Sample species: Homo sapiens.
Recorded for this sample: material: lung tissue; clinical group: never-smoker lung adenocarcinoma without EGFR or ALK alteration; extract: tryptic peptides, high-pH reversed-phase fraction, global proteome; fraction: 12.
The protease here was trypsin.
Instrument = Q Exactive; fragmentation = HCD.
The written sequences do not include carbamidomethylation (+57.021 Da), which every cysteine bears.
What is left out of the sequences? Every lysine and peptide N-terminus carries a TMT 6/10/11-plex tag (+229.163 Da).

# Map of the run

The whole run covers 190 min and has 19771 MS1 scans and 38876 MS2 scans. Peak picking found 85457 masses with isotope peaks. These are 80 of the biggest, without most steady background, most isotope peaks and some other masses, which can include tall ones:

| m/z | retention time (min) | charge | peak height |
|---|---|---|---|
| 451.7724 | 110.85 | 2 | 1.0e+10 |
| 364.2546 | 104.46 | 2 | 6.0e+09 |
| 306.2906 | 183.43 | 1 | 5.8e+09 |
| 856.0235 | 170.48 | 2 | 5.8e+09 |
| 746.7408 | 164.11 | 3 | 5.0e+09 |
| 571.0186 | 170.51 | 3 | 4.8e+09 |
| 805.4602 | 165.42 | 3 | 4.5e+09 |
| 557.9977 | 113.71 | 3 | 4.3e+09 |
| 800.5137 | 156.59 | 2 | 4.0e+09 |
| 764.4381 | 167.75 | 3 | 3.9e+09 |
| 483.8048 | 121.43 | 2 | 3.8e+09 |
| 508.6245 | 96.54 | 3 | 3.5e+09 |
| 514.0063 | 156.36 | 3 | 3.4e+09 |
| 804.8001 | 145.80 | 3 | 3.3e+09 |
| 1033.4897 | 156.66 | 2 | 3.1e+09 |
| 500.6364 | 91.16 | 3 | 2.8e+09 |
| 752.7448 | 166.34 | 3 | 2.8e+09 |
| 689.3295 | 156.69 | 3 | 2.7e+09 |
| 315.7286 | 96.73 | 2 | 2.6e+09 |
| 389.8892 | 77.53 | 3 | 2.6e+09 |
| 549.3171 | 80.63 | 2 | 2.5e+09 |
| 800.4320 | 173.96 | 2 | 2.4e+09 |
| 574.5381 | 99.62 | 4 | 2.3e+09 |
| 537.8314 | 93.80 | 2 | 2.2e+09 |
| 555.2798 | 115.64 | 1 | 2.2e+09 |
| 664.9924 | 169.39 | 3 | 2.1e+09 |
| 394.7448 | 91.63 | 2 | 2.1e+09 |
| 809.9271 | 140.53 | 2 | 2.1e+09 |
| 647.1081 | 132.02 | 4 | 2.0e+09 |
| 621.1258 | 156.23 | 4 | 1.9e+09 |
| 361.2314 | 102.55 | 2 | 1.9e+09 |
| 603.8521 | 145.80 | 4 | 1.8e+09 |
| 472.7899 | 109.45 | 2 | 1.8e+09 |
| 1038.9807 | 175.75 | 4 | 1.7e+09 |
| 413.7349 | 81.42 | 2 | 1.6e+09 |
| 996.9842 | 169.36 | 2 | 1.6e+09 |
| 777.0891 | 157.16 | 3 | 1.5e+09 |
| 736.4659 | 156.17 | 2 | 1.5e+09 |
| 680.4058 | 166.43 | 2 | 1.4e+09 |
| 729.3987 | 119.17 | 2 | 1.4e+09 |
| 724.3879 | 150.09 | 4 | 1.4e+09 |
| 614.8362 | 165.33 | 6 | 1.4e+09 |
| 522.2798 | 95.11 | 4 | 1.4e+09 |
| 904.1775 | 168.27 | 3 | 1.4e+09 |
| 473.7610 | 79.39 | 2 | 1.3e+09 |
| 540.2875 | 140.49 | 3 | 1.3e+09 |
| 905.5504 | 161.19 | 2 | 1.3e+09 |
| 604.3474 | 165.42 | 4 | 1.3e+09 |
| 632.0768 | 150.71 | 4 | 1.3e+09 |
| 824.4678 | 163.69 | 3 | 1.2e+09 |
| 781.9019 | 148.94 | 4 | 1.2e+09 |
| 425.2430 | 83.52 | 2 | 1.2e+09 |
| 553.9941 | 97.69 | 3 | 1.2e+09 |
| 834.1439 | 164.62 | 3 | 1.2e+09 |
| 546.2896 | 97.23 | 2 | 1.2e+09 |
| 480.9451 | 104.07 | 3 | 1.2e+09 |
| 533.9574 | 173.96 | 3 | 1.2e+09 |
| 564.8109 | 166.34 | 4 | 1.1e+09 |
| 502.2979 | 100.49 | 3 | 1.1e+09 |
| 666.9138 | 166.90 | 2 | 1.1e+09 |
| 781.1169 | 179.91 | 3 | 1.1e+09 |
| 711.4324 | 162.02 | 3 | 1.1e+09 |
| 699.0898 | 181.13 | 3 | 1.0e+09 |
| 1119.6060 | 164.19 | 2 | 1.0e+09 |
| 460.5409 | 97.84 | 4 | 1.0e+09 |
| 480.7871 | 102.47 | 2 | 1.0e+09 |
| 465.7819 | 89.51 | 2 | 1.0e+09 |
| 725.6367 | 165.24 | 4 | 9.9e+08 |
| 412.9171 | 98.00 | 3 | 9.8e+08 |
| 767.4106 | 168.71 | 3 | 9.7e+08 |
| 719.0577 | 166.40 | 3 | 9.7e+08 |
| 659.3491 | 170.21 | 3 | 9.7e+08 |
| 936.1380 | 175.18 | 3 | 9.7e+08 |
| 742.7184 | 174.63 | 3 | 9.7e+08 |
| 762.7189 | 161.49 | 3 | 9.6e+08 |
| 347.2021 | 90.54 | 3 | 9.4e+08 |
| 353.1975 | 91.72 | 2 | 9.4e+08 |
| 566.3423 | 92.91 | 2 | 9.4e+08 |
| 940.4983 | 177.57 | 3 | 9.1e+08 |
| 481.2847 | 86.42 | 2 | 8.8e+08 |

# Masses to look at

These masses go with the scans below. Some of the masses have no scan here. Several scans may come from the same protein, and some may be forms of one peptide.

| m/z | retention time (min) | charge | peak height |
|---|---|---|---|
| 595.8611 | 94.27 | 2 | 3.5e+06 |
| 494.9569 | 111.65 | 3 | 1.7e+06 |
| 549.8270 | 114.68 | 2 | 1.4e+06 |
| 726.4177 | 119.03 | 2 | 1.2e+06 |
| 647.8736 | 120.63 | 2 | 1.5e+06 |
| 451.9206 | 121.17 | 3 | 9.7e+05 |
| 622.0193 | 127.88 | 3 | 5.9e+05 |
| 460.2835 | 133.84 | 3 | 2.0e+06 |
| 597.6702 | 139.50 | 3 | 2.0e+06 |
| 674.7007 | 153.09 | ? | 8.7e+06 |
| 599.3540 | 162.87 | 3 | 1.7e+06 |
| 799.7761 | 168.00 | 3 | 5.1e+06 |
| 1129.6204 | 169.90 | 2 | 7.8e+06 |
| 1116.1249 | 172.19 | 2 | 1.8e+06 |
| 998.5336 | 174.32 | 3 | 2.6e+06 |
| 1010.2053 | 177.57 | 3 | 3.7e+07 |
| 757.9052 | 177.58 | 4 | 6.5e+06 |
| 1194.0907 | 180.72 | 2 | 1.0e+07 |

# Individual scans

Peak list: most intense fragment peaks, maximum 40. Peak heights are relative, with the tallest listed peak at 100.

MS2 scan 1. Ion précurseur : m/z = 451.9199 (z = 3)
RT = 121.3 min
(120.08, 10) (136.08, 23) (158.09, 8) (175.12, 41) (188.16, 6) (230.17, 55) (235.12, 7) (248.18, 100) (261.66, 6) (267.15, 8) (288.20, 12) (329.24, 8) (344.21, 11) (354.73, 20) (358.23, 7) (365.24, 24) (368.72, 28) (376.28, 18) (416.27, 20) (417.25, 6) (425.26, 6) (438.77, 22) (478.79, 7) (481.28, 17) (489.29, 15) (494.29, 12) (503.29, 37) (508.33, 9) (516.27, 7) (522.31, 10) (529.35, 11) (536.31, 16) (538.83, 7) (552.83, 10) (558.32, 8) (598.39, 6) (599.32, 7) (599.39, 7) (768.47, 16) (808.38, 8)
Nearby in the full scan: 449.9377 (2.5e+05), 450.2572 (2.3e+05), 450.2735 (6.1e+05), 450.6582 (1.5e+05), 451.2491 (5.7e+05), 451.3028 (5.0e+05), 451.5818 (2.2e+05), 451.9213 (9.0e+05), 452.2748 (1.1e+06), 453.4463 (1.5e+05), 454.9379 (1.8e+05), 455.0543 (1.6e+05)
Labelled peaks:
175.12 → y(1)
267.15 → y(4)^2+
329.24 → b(1)
416.27 → b(2)
529.35 → b(3)
158.09 → y(1)-17
516.27 → y(4)-17
808.38 → y(6)-17
136.08 → imm Y
230.17 → cleaved tag
Sequences that fit:
* VSIYEAMRR - 98%
Protein: Plectin (PLEC, Q15149)

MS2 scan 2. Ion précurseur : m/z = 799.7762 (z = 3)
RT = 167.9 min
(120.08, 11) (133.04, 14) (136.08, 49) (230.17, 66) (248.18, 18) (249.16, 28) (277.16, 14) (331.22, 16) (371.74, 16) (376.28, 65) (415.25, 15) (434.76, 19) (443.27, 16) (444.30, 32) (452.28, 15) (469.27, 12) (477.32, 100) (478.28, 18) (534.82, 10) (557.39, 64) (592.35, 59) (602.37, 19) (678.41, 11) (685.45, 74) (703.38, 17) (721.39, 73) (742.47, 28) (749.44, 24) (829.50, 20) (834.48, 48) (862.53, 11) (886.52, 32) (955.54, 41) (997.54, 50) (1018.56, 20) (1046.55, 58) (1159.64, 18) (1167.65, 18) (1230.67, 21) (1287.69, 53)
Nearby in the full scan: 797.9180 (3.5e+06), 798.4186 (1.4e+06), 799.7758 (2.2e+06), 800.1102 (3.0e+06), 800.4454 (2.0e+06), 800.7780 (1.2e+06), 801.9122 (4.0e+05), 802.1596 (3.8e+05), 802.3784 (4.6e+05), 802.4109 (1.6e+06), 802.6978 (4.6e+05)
Labelled peaks:
376.28 → y(1)
477.32 → y(2)
592.35 → y(3)
721.39 → y(4)
834.48 → y(5)
997.54 → y(6)
1167.65 → y(8)
331.22 → b(1)
444.30 → b(2)
557.39 → b(3)
685.45 → b(4)
742.47 → b(5)
829.50 → b(6)
886.52 → b(7)
1046.55 → b(8)
1159.64 → b(9)
1230.67 → b(10)
1287.69 → b(11)
703.38 → y(4)-18
1018.56 → a(8)
249.16 → internal-IY-28
277.16 → internal-IY
133.04 → imm C(cam)
136.08 → imm Y
230.17 → cleaved tag
Sequences that fit:
* TLLQGSGCLAGIYLEDTK - 99%
Protein: Plectin (PLEC, Q15149)

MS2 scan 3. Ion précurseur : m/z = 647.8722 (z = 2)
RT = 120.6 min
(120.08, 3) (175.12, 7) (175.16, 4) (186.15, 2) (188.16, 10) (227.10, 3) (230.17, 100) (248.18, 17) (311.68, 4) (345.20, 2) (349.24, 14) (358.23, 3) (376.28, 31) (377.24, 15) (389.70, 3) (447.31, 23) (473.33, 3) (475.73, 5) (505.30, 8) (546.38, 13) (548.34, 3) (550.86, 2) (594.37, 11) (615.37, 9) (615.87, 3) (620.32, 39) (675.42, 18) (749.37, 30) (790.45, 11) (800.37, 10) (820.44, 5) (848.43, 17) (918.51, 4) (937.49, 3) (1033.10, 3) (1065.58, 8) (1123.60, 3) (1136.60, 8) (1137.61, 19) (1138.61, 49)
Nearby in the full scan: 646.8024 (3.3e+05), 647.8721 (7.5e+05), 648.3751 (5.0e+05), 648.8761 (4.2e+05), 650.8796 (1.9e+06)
Labelled peaks:
376.28 → y(1)
447.31 → y(2)
546.38 → y(3)
675.42 → y(4)
790.45 → y(5)
918.51 → y(6)
377.24 → b(1)
505.30 → b(2)
620.32 → b(3)
749.37 → b(4)
848.43 → b(5)
349.24 → a(1)
820.44 → a(5)
120.08 → imm F
230.17 → cleaved tag
Sequences that fit:
* FQDEVAK - 99%
Protein: Plectin (PLEC, Q15149)

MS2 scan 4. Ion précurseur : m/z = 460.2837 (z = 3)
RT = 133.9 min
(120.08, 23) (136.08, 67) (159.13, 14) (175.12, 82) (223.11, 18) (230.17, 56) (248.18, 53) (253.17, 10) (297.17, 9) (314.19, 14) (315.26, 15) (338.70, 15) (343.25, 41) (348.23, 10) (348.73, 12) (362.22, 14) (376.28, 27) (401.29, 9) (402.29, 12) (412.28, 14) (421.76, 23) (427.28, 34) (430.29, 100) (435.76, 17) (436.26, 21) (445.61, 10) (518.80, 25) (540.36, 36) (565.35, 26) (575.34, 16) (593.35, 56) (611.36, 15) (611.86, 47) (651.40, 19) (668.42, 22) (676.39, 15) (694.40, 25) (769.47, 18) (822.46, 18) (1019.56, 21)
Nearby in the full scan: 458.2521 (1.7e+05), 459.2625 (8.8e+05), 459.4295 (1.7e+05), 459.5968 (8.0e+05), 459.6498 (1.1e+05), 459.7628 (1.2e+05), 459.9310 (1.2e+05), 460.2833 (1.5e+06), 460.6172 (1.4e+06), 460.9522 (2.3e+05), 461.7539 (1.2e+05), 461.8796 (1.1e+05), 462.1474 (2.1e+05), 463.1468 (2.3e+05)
Labelled peaks:
175.12 → y(1)
518.80 → y(8)^2+
343.25 → b(1)
430.29 → b(2)
593.35 → b(3)
694.40 → b(4)
822.46 → b(5)
314.19 → y(2)-17
427.28 → y(3)-17
540.36 → y(4)-17
668.42 → y(5)-17
769.47 → y(6)-17
1019.56 → y(8)-17
412.28 → b(2)-18
575.34 → b(3)-18
676.39 → b(4)-18
315.26 → a(1)
402.29 → a(2)
565.35 → a(3)
136.08 → imm Y
230.17 → cleaved tag
Sequences that fit:
* LSYTQLLRR - 99%
Protein: Plectin (PLEC, Q15149)

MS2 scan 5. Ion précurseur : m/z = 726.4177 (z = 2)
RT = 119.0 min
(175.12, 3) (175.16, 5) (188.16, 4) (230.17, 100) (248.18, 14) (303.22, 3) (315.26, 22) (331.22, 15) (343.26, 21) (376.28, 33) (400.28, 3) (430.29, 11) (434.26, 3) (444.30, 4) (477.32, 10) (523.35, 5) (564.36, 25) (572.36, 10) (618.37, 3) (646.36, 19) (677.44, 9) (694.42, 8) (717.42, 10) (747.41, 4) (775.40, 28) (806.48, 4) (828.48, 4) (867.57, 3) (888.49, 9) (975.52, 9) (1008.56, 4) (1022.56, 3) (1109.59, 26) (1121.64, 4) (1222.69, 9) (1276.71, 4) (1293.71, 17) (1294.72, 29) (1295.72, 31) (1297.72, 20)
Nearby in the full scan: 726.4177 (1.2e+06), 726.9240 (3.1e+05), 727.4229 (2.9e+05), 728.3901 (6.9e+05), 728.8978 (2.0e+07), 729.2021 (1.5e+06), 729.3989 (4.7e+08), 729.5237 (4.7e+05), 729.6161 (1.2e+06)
Labelled peaks:
376.28 → y(1)
477.32 → y(2)
564.36 → y(3)
677.44 → y(4)
806.48 → y(5)
1022.56 → y(7)
1109.59 → y(8)
343.26 → b(1)
430.29 → b(2)
646.36 → b(4)
775.40 → b(5)
888.49 → b(6)
975.52 → b(7)
315.26 → a(1)
618.37 → a(4)
747.41 → a(5)
717.42 → precursor-18^2+
230.17 → cleaved tag
Sequences that fit:
* ISSEEISTK - 90%
Protein: Dystonin (DST, Q03001)

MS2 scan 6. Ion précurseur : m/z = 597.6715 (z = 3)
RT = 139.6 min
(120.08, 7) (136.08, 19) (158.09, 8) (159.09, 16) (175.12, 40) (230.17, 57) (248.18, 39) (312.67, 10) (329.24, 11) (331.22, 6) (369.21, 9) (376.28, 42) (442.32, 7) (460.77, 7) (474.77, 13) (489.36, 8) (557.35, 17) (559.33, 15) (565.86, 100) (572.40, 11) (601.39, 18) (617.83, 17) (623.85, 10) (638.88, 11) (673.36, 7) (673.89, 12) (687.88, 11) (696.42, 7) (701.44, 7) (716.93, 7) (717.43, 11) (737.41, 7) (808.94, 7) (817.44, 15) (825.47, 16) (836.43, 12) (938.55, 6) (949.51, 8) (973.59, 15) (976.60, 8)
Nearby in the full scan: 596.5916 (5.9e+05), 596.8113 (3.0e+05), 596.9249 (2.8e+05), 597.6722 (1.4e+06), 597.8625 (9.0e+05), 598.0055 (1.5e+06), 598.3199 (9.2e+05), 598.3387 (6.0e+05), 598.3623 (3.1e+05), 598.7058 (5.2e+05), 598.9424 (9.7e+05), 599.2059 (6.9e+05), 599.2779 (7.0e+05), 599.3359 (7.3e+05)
Labelled peaks:
175.12 → y(1)
673.36 → y(5)
836.43 → y(6)
949.51 → y(7)
617.83 → y(9)^2+
329.24 → b(1)
442.32 → b(2)
557.35 → b(3)
623.85 → b(8)^2+
687.88 → b(9)^2+
158.09 → y(1)-17
696.42 → b(4)-17
825.47 → b(5)-17
938.55 → b(6)-17
136.08 → imm Y
230.17 → cleaved tag
Sequences that fit:
* VIDRELYQQLQ(+0.98)R - 90%
Protein: Plectin (PLEC, Q15149)

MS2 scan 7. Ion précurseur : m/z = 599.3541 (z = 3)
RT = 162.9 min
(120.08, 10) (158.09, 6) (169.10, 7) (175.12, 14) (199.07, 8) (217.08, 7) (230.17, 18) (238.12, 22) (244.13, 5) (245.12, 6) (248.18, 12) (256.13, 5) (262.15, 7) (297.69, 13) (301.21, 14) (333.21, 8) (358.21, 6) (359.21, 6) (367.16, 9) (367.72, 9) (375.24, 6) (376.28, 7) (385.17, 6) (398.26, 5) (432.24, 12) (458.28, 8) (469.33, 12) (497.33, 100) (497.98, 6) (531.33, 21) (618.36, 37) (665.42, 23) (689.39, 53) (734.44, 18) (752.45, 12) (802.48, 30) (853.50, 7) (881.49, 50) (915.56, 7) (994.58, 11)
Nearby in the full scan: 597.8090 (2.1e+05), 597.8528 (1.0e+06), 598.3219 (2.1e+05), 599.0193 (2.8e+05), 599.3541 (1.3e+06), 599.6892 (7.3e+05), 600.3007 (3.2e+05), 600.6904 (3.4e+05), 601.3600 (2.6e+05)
Labelled peaks:
175.12 → y(1)
262.15 → y(2)
375.24 → y(3)
531.33 → y(5)
618.36 → y(6)
689.39 → y(7)
802.48 → y(8)
915.56 → y(9)
458.28 → y(9)^2+
301.21 → b(1)
398.26 → b(2)
497.33 → b(3)
665.42 → b(5)
752.45 → b(6)
881.49 → b(7)
994.58 → b(8)
158.09 → y(1)-17
245.12 → y(2)-17
358.21 → y(3)-17
734.44 → b(6)-18
469.33 → a(3)
853.50 → a(7)
169.10 → internal-PA
199.07 → internal-SE-18
217.08 → internal-SE
238.12 → internal-PAS-18
244.13 → internal-SGV
256.13 → internal-PAS
385.17 → internal-PASE
230.17 → cleaved tag
Sequences that fit:
* APVPASELLASGVLSR - 99%
Protein: Plectin (PLEC, Q15149)

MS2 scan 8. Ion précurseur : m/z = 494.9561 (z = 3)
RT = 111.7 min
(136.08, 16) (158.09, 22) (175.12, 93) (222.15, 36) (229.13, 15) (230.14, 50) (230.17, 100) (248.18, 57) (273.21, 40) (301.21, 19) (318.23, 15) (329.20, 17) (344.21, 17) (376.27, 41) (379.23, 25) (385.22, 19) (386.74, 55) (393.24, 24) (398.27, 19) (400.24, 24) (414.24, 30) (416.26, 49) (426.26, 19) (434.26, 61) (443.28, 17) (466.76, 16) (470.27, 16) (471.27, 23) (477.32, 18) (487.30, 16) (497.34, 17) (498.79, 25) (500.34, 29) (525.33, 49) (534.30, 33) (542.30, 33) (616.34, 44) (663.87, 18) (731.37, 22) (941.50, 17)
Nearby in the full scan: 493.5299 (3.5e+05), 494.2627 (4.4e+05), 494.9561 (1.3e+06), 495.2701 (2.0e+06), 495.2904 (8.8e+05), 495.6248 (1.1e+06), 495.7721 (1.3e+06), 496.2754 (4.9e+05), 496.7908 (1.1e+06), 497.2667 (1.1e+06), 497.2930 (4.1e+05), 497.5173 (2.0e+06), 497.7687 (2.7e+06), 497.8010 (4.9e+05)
Labelled peaks:
175.12 → y(1)
416.26 → y(3)
487.30 → y(4)
616.34 → y(5)
731.37 → y(6)
941.50 → y(8)
222.15 → b(2)^2+
434.26 → b(6)^2+
498.79 → b(7)^2+
534.30 → b(8)^2+
158.09 → y(1)-17
470.27 → y(4)-17
426.26 → b(2)-17
525.33 → b(3)-17
230.17 → cleaved tag
Sequences that fit:
* GRVPLDEALQR - 99%
Protein: Plectin (PLEC, Q15149)

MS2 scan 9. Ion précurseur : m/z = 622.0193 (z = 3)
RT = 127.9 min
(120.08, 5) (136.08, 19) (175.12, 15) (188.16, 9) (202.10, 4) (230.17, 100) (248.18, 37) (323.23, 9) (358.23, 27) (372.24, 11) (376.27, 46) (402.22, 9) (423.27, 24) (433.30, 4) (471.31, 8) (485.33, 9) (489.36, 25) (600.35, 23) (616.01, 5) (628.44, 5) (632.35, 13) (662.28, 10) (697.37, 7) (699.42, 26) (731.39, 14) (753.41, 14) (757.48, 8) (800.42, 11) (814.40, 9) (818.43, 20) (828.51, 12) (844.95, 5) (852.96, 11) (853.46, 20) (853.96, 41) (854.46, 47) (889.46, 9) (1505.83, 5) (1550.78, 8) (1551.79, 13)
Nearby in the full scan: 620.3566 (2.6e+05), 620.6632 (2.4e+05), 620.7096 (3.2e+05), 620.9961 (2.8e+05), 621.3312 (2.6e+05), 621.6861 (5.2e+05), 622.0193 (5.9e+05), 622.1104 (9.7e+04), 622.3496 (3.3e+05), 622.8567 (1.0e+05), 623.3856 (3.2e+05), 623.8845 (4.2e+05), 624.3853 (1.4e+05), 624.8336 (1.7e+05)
Labelled peaks:
376.27 → y(1)
489.36 → y(2)
323.23 → y(3)^2+
423.27 → y(5)^2+
632.35 → y(9)^2+
753.41 → y(11)^2+
358.23 → b(1)
471.31 → b(2)
600.35 → b(3)
731.39 → b(4)
818.43 → b(5)
889.46 → b(6)
628.44 → y(3)-17
757.48 → y(4)-17
828.51 → y(5)-17
800.42 → b(5)-18
230.17 → cleaved tag
Sequences that fit:
* QLEMSAEAERLK as its M+1 isotope - 99%
Protein: Plectin (PLEC, Q15149)

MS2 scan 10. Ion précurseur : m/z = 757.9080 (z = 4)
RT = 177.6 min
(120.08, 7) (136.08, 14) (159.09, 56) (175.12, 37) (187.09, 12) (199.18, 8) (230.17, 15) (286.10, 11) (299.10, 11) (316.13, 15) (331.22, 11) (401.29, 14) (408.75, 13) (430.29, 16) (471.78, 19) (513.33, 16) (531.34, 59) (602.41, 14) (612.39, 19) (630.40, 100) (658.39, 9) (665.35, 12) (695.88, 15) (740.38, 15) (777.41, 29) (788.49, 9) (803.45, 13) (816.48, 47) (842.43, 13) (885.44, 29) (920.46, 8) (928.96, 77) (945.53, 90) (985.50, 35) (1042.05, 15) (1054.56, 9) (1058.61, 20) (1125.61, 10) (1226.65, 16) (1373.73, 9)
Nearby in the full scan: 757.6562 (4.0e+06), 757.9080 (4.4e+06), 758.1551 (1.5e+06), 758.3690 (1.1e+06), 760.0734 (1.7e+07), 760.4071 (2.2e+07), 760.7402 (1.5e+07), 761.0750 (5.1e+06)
Labelled peaks:
175.12 → y(1)
401.29 → y(3)
658.39 → y(5)
471.78 → y(7)^2+
695.88 → y(11)^2+
777.41 → y(12)^2+
885.44 → y(14)^2+
928.96 → y(15)^2+
985.50 → y(16)^2+
1042.05 → y(17)^2+
331.22 → b(1)
430.29 → b(2)
531.34 → b(3)
630.40 → b(4)
816.48 → b(5)
945.53 → b(6)
1058.61 → b(7)
1054.56 → y(8)-17
1125.61 → y(9)-17
1226.65 → y(10)-17
1373.73 → y(11)-17
513.33 → b(3)-18
612.39 → b(4)-18
602.41 → a(4)
788.49 → a(5)
316.13 → internal-WE
120.08 → imm F
136.08 → imm Y
159.09 → imm W
230.17 → cleaved tag
Sequences that fit:
* TVTVWELISSEYFTAEQRQELLR as its M+1 isotope - 99%
Protein: Plectin (PLEC, Q15149)

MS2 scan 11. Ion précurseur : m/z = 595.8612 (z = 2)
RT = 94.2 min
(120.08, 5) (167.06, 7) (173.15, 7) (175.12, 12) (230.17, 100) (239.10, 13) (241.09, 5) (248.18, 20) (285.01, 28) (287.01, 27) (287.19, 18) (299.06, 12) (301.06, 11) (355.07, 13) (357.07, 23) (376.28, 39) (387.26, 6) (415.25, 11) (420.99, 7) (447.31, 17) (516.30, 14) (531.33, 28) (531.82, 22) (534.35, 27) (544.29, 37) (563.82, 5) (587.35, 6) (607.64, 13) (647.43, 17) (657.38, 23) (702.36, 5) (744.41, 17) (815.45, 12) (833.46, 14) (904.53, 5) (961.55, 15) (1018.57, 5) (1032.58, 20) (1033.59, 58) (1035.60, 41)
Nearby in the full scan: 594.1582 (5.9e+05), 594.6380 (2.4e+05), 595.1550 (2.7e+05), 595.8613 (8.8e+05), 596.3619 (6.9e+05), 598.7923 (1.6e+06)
Labelled peaks:
376.28 → y(1)
447.31 → y(2)
534.35 → y(3)
647.43 → y(4)
904.53 → y(6)
287.19 → b(1)
415.25 → b(2)
544.29 → b(3)
657.38 → b(4)
744.41 → b(5)
815.45 → b(6)
387.26 → a(2)
516.30 → a(3)
587.35 → precursor-17^2+
230.17 → cleaved tag
Sequences that fit:
* GQEISAK - 99%
Protein: Starch-binding domain-containing protein 1 (STBD1, O95210)

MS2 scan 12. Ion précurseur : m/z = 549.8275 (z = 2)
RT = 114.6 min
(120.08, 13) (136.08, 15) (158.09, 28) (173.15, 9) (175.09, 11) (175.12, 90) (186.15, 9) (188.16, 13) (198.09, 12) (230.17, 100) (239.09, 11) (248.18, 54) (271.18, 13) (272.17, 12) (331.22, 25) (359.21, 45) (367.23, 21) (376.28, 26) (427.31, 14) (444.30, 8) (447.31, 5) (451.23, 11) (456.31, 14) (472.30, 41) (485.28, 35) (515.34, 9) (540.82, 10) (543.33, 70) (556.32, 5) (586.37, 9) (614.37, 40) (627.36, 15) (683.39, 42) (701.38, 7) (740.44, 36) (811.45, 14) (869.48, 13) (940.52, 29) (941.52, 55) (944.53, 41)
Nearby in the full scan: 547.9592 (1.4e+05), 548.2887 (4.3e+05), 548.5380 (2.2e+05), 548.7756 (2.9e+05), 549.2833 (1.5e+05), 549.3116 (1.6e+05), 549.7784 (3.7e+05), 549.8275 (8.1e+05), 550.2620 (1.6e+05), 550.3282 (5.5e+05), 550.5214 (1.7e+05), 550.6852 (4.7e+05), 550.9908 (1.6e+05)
Labelled peaks: nothing assigned
Sequences that fit: no confident match

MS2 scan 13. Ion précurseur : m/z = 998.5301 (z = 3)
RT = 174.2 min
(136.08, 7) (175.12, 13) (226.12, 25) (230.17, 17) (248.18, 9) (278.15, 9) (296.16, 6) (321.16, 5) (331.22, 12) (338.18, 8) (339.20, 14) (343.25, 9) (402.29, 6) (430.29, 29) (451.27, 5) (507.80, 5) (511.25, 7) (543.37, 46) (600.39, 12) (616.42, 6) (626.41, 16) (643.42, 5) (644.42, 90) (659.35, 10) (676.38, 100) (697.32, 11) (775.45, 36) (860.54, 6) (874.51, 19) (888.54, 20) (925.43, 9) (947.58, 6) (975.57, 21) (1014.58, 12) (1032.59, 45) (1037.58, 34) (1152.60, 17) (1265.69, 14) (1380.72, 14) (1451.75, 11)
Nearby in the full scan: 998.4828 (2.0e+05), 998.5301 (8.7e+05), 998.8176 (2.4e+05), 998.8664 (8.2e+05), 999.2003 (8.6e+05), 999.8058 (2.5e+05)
Labelled peaks:
175.12 → y(1)
338.18 → y(2)
451.27 → y(3)
676.38 → y(5)
775.45 → y(6)
874.51 → y(7)
1037.58 → y(8)
1152.60 → y(9)
1265.69 → y(10)
1380.72 → y(11)
1451.75 → y(12)
331.22 → b(1)
430.29 → b(2)
543.37 → b(3)
644.42 → b(4)
888.54 → b(6)
975.57 → b(7)
1032.59 → b(8)
321.16 → y(2)-17
659.35 → y(5)-17
626.41 → b(4)-18
1014.58 → b(8)-18
402.29 → a(2)
616.42 → a(4)
860.54 → a(6)
947.58 → a(7)
226.12 → internal-PQ
278.15 → internal-PPT-18
296.16 → internal-PPT
339.20 → internal-PQI
511.25 → internal-PPTSQ
136.08 → imm Y
230.17 → cleaved tag
Sequences that fit:
* TVLTPFSGPPTSQADLDYVVPQIYR - 99%
Protein: GPI ethanolamine phosphate transferase 3, catalytic subunit (PIGO, Q8TEQ8)

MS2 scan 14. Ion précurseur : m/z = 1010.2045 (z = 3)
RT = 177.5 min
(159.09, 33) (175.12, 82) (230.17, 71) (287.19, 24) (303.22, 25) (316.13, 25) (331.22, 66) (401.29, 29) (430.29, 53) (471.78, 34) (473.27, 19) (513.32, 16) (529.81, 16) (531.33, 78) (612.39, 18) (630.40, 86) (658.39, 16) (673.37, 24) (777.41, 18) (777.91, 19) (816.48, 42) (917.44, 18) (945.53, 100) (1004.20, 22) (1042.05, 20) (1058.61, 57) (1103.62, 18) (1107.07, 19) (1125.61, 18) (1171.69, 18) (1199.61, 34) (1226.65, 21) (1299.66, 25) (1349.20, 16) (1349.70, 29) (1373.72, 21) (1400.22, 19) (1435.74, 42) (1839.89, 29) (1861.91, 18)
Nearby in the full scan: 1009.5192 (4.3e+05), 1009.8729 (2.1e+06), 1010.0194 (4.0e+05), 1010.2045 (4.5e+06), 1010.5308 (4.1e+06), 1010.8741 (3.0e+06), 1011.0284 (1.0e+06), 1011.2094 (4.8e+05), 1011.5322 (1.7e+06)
Labelled peaks:
175.12 → y(1)
401.29 → y(3)
658.39 → y(5)
471.78 → y(7)^2+
777.41 → y(12)^2+
1042.05 → y(17)^2+
1199.61 → y(19)^2+
1299.66 → y(21)^2+
1349.20 → y(22)^2+
331.22 → b(1)
430.29 → b(2)
531.33 → b(3)
630.40 → b(4)
816.48 → b(5)
945.53 → b(6)
1058.61 → b(7)
1171.69 → b(8)
1125.61 → y(9)-17
1226.65 → y(10)-17
1373.72 → y(11)-17
1839.89 → y(15)-17
513.32 → b(3)-18
612.39 → b(4)-18
303.22 → a(1)
1004.20 → precursor-17^3+
316.13 → internal-WE
159.09 → imm W
230.17 → cleaved tag
777.91 → y(12)^2+ iso1
1349.70 → y(22)^2+ iso1
Sequences that fit:
* TVTVWELISSEYFTAEQRQELLR as its M+1 isotope - 99%
Protein: Plectin (PLEC, Q15149)

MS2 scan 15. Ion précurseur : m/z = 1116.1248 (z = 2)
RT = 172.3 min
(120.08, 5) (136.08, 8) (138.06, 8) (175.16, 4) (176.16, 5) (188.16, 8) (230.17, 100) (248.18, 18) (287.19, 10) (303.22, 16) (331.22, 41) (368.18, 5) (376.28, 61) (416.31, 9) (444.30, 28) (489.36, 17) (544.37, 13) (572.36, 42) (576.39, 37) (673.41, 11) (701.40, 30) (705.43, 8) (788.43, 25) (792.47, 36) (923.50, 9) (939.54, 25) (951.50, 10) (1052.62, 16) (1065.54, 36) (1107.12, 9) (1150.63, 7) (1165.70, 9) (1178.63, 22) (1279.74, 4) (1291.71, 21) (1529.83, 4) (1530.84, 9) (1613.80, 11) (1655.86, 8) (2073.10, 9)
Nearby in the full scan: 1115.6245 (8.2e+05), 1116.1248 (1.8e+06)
Labelled peaks:
376.28 → y(1)
489.36 → y(2)
576.39 → y(3)
705.43 → y(4)
792.47 → y(5)
939.54 → y(6)
1052.62 → y(7)
1165.70 → y(8)
1279.74 → y(9)
1529.83 → y(11)
331.22 → b(1)
444.30 → b(2)
572.36 → b(3)
701.40 → b(4)
788.43 → b(5)
951.50 → b(6)
1065.54 → b(7)
1178.63 → b(8)
1291.71 → b(9)
303.22 → a(1)
416.31 → a(2)
544.37 → a(3)
673.41 → a(4)
923.50 → a(6)
1150.63 → a(8)
1107.12 → precursor-17^2+
120.08 → imm F
136.08 → imm Y
230.17 → cleaved tag
1530.84 → y(11) iso1
Sequences that fit:
* TLQESYNLLFSESLK as its M+1 isotope - 99%
Protein: Dystonin (DST, Q03001)

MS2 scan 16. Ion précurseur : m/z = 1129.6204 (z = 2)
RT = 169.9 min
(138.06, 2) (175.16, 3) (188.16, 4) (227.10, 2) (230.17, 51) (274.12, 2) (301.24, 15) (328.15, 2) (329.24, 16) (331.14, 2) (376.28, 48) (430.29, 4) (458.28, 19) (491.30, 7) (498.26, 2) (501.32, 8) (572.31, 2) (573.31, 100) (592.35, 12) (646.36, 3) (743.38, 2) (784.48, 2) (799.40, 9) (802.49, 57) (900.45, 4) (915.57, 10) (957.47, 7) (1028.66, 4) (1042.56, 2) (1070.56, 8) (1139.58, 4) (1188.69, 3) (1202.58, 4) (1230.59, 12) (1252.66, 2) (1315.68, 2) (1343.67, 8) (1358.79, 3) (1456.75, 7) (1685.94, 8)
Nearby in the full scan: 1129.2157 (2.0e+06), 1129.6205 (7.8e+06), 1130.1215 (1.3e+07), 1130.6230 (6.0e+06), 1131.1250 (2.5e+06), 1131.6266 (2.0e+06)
Labelled peaks:
376.28 → y(1)
491.30 → y(2)
592.35 → y(3)
802.49 → y(5)
915.57 → y(6)
1028.66 → y(7)
1188.69 → y(8)
1358.79 → y(10)
1685.94 → y(13)
329.24 → b(1)
458.28 → b(2)
573.31 → b(3)
799.40 → b(5)
900.45 → b(6)
957.47 → b(7)
1070.56 → b(8)
1230.59 → b(9)
1343.67 → b(10)
1456.75 → b(11)
784.48 → y(5)-18
301.24 → a(1)
430.29 → a(2)
1042.56 → a(8)
1315.68 → a(10)
227.10 → internal-PE
274.12 → internal-LC
328.15 → internal-PET
331.14 → internal-GLC
498.26 → internal-PETGL
230.17 → cleaved tag
Sequences that fit:
* VEDPETGLCLLPLTDK - 99%
Protein: Plectin (PLEC, Q15149)

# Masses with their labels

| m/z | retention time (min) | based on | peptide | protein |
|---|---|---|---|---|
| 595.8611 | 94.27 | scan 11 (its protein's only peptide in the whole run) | GQEISAK | STBD1 (rests on one peptide) |
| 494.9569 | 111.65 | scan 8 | GRVPLDEALQR | PLEC |
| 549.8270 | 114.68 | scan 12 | not assigned | - |
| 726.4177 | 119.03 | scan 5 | ISSEEISTK | DST |
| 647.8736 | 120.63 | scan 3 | FQDEVAK | PLEC |
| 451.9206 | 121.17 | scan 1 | VSIYEAMRR | PLEC |
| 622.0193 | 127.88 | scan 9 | QLEMSAEAERLK as its M+1 isotope | PLEC |
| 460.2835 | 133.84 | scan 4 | LSYTQLLRR | PLEC |
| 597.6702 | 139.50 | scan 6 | VIDRELYQQLQ(+0.98)R | PLEC |
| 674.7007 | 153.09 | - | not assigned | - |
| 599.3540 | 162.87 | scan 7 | APVPASELLASGVLSR | PLEC |
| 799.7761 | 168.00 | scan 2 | TLLQGSGCLAGIYLEDTK | PLEC |
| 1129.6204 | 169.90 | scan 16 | VEDPETGLCLLPLTDK | PLEC |
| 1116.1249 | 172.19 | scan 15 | TLQESYNLLFSESLK as its M+1 isotope | DST |
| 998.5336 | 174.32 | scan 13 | TVLTPFSGPPTSQADLDYVVPQIYR | PIGO |
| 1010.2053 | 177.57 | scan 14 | TVTVWELISSEYFTAEQRQELLR as its M+1 isotope | PLEC |
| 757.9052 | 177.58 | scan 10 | TVTVWELISSEYFTAEQRQELLR as its M+1 isotope | PLEC |
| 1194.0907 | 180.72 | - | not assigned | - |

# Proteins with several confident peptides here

- Scans 1, 2, 3, 4, 6, 7, 8, 9, 10, 14 and 16: 10 peptides of Plectin (PLEC, Q15149). These scans cover residues 2512-2523, 2657-2663, 3009-3024, 3128-3139, 3387-3409, 3447-3462, 3486-3503, 3506-3514, 3992-4000 and 4541-4551 of its 4684 residues.
- Scans 5 and 15: 2 peptides of Dystonin (DST, Q03001). These scans cover residues 1476-1484 and 1520-1534 of its 7570 residues.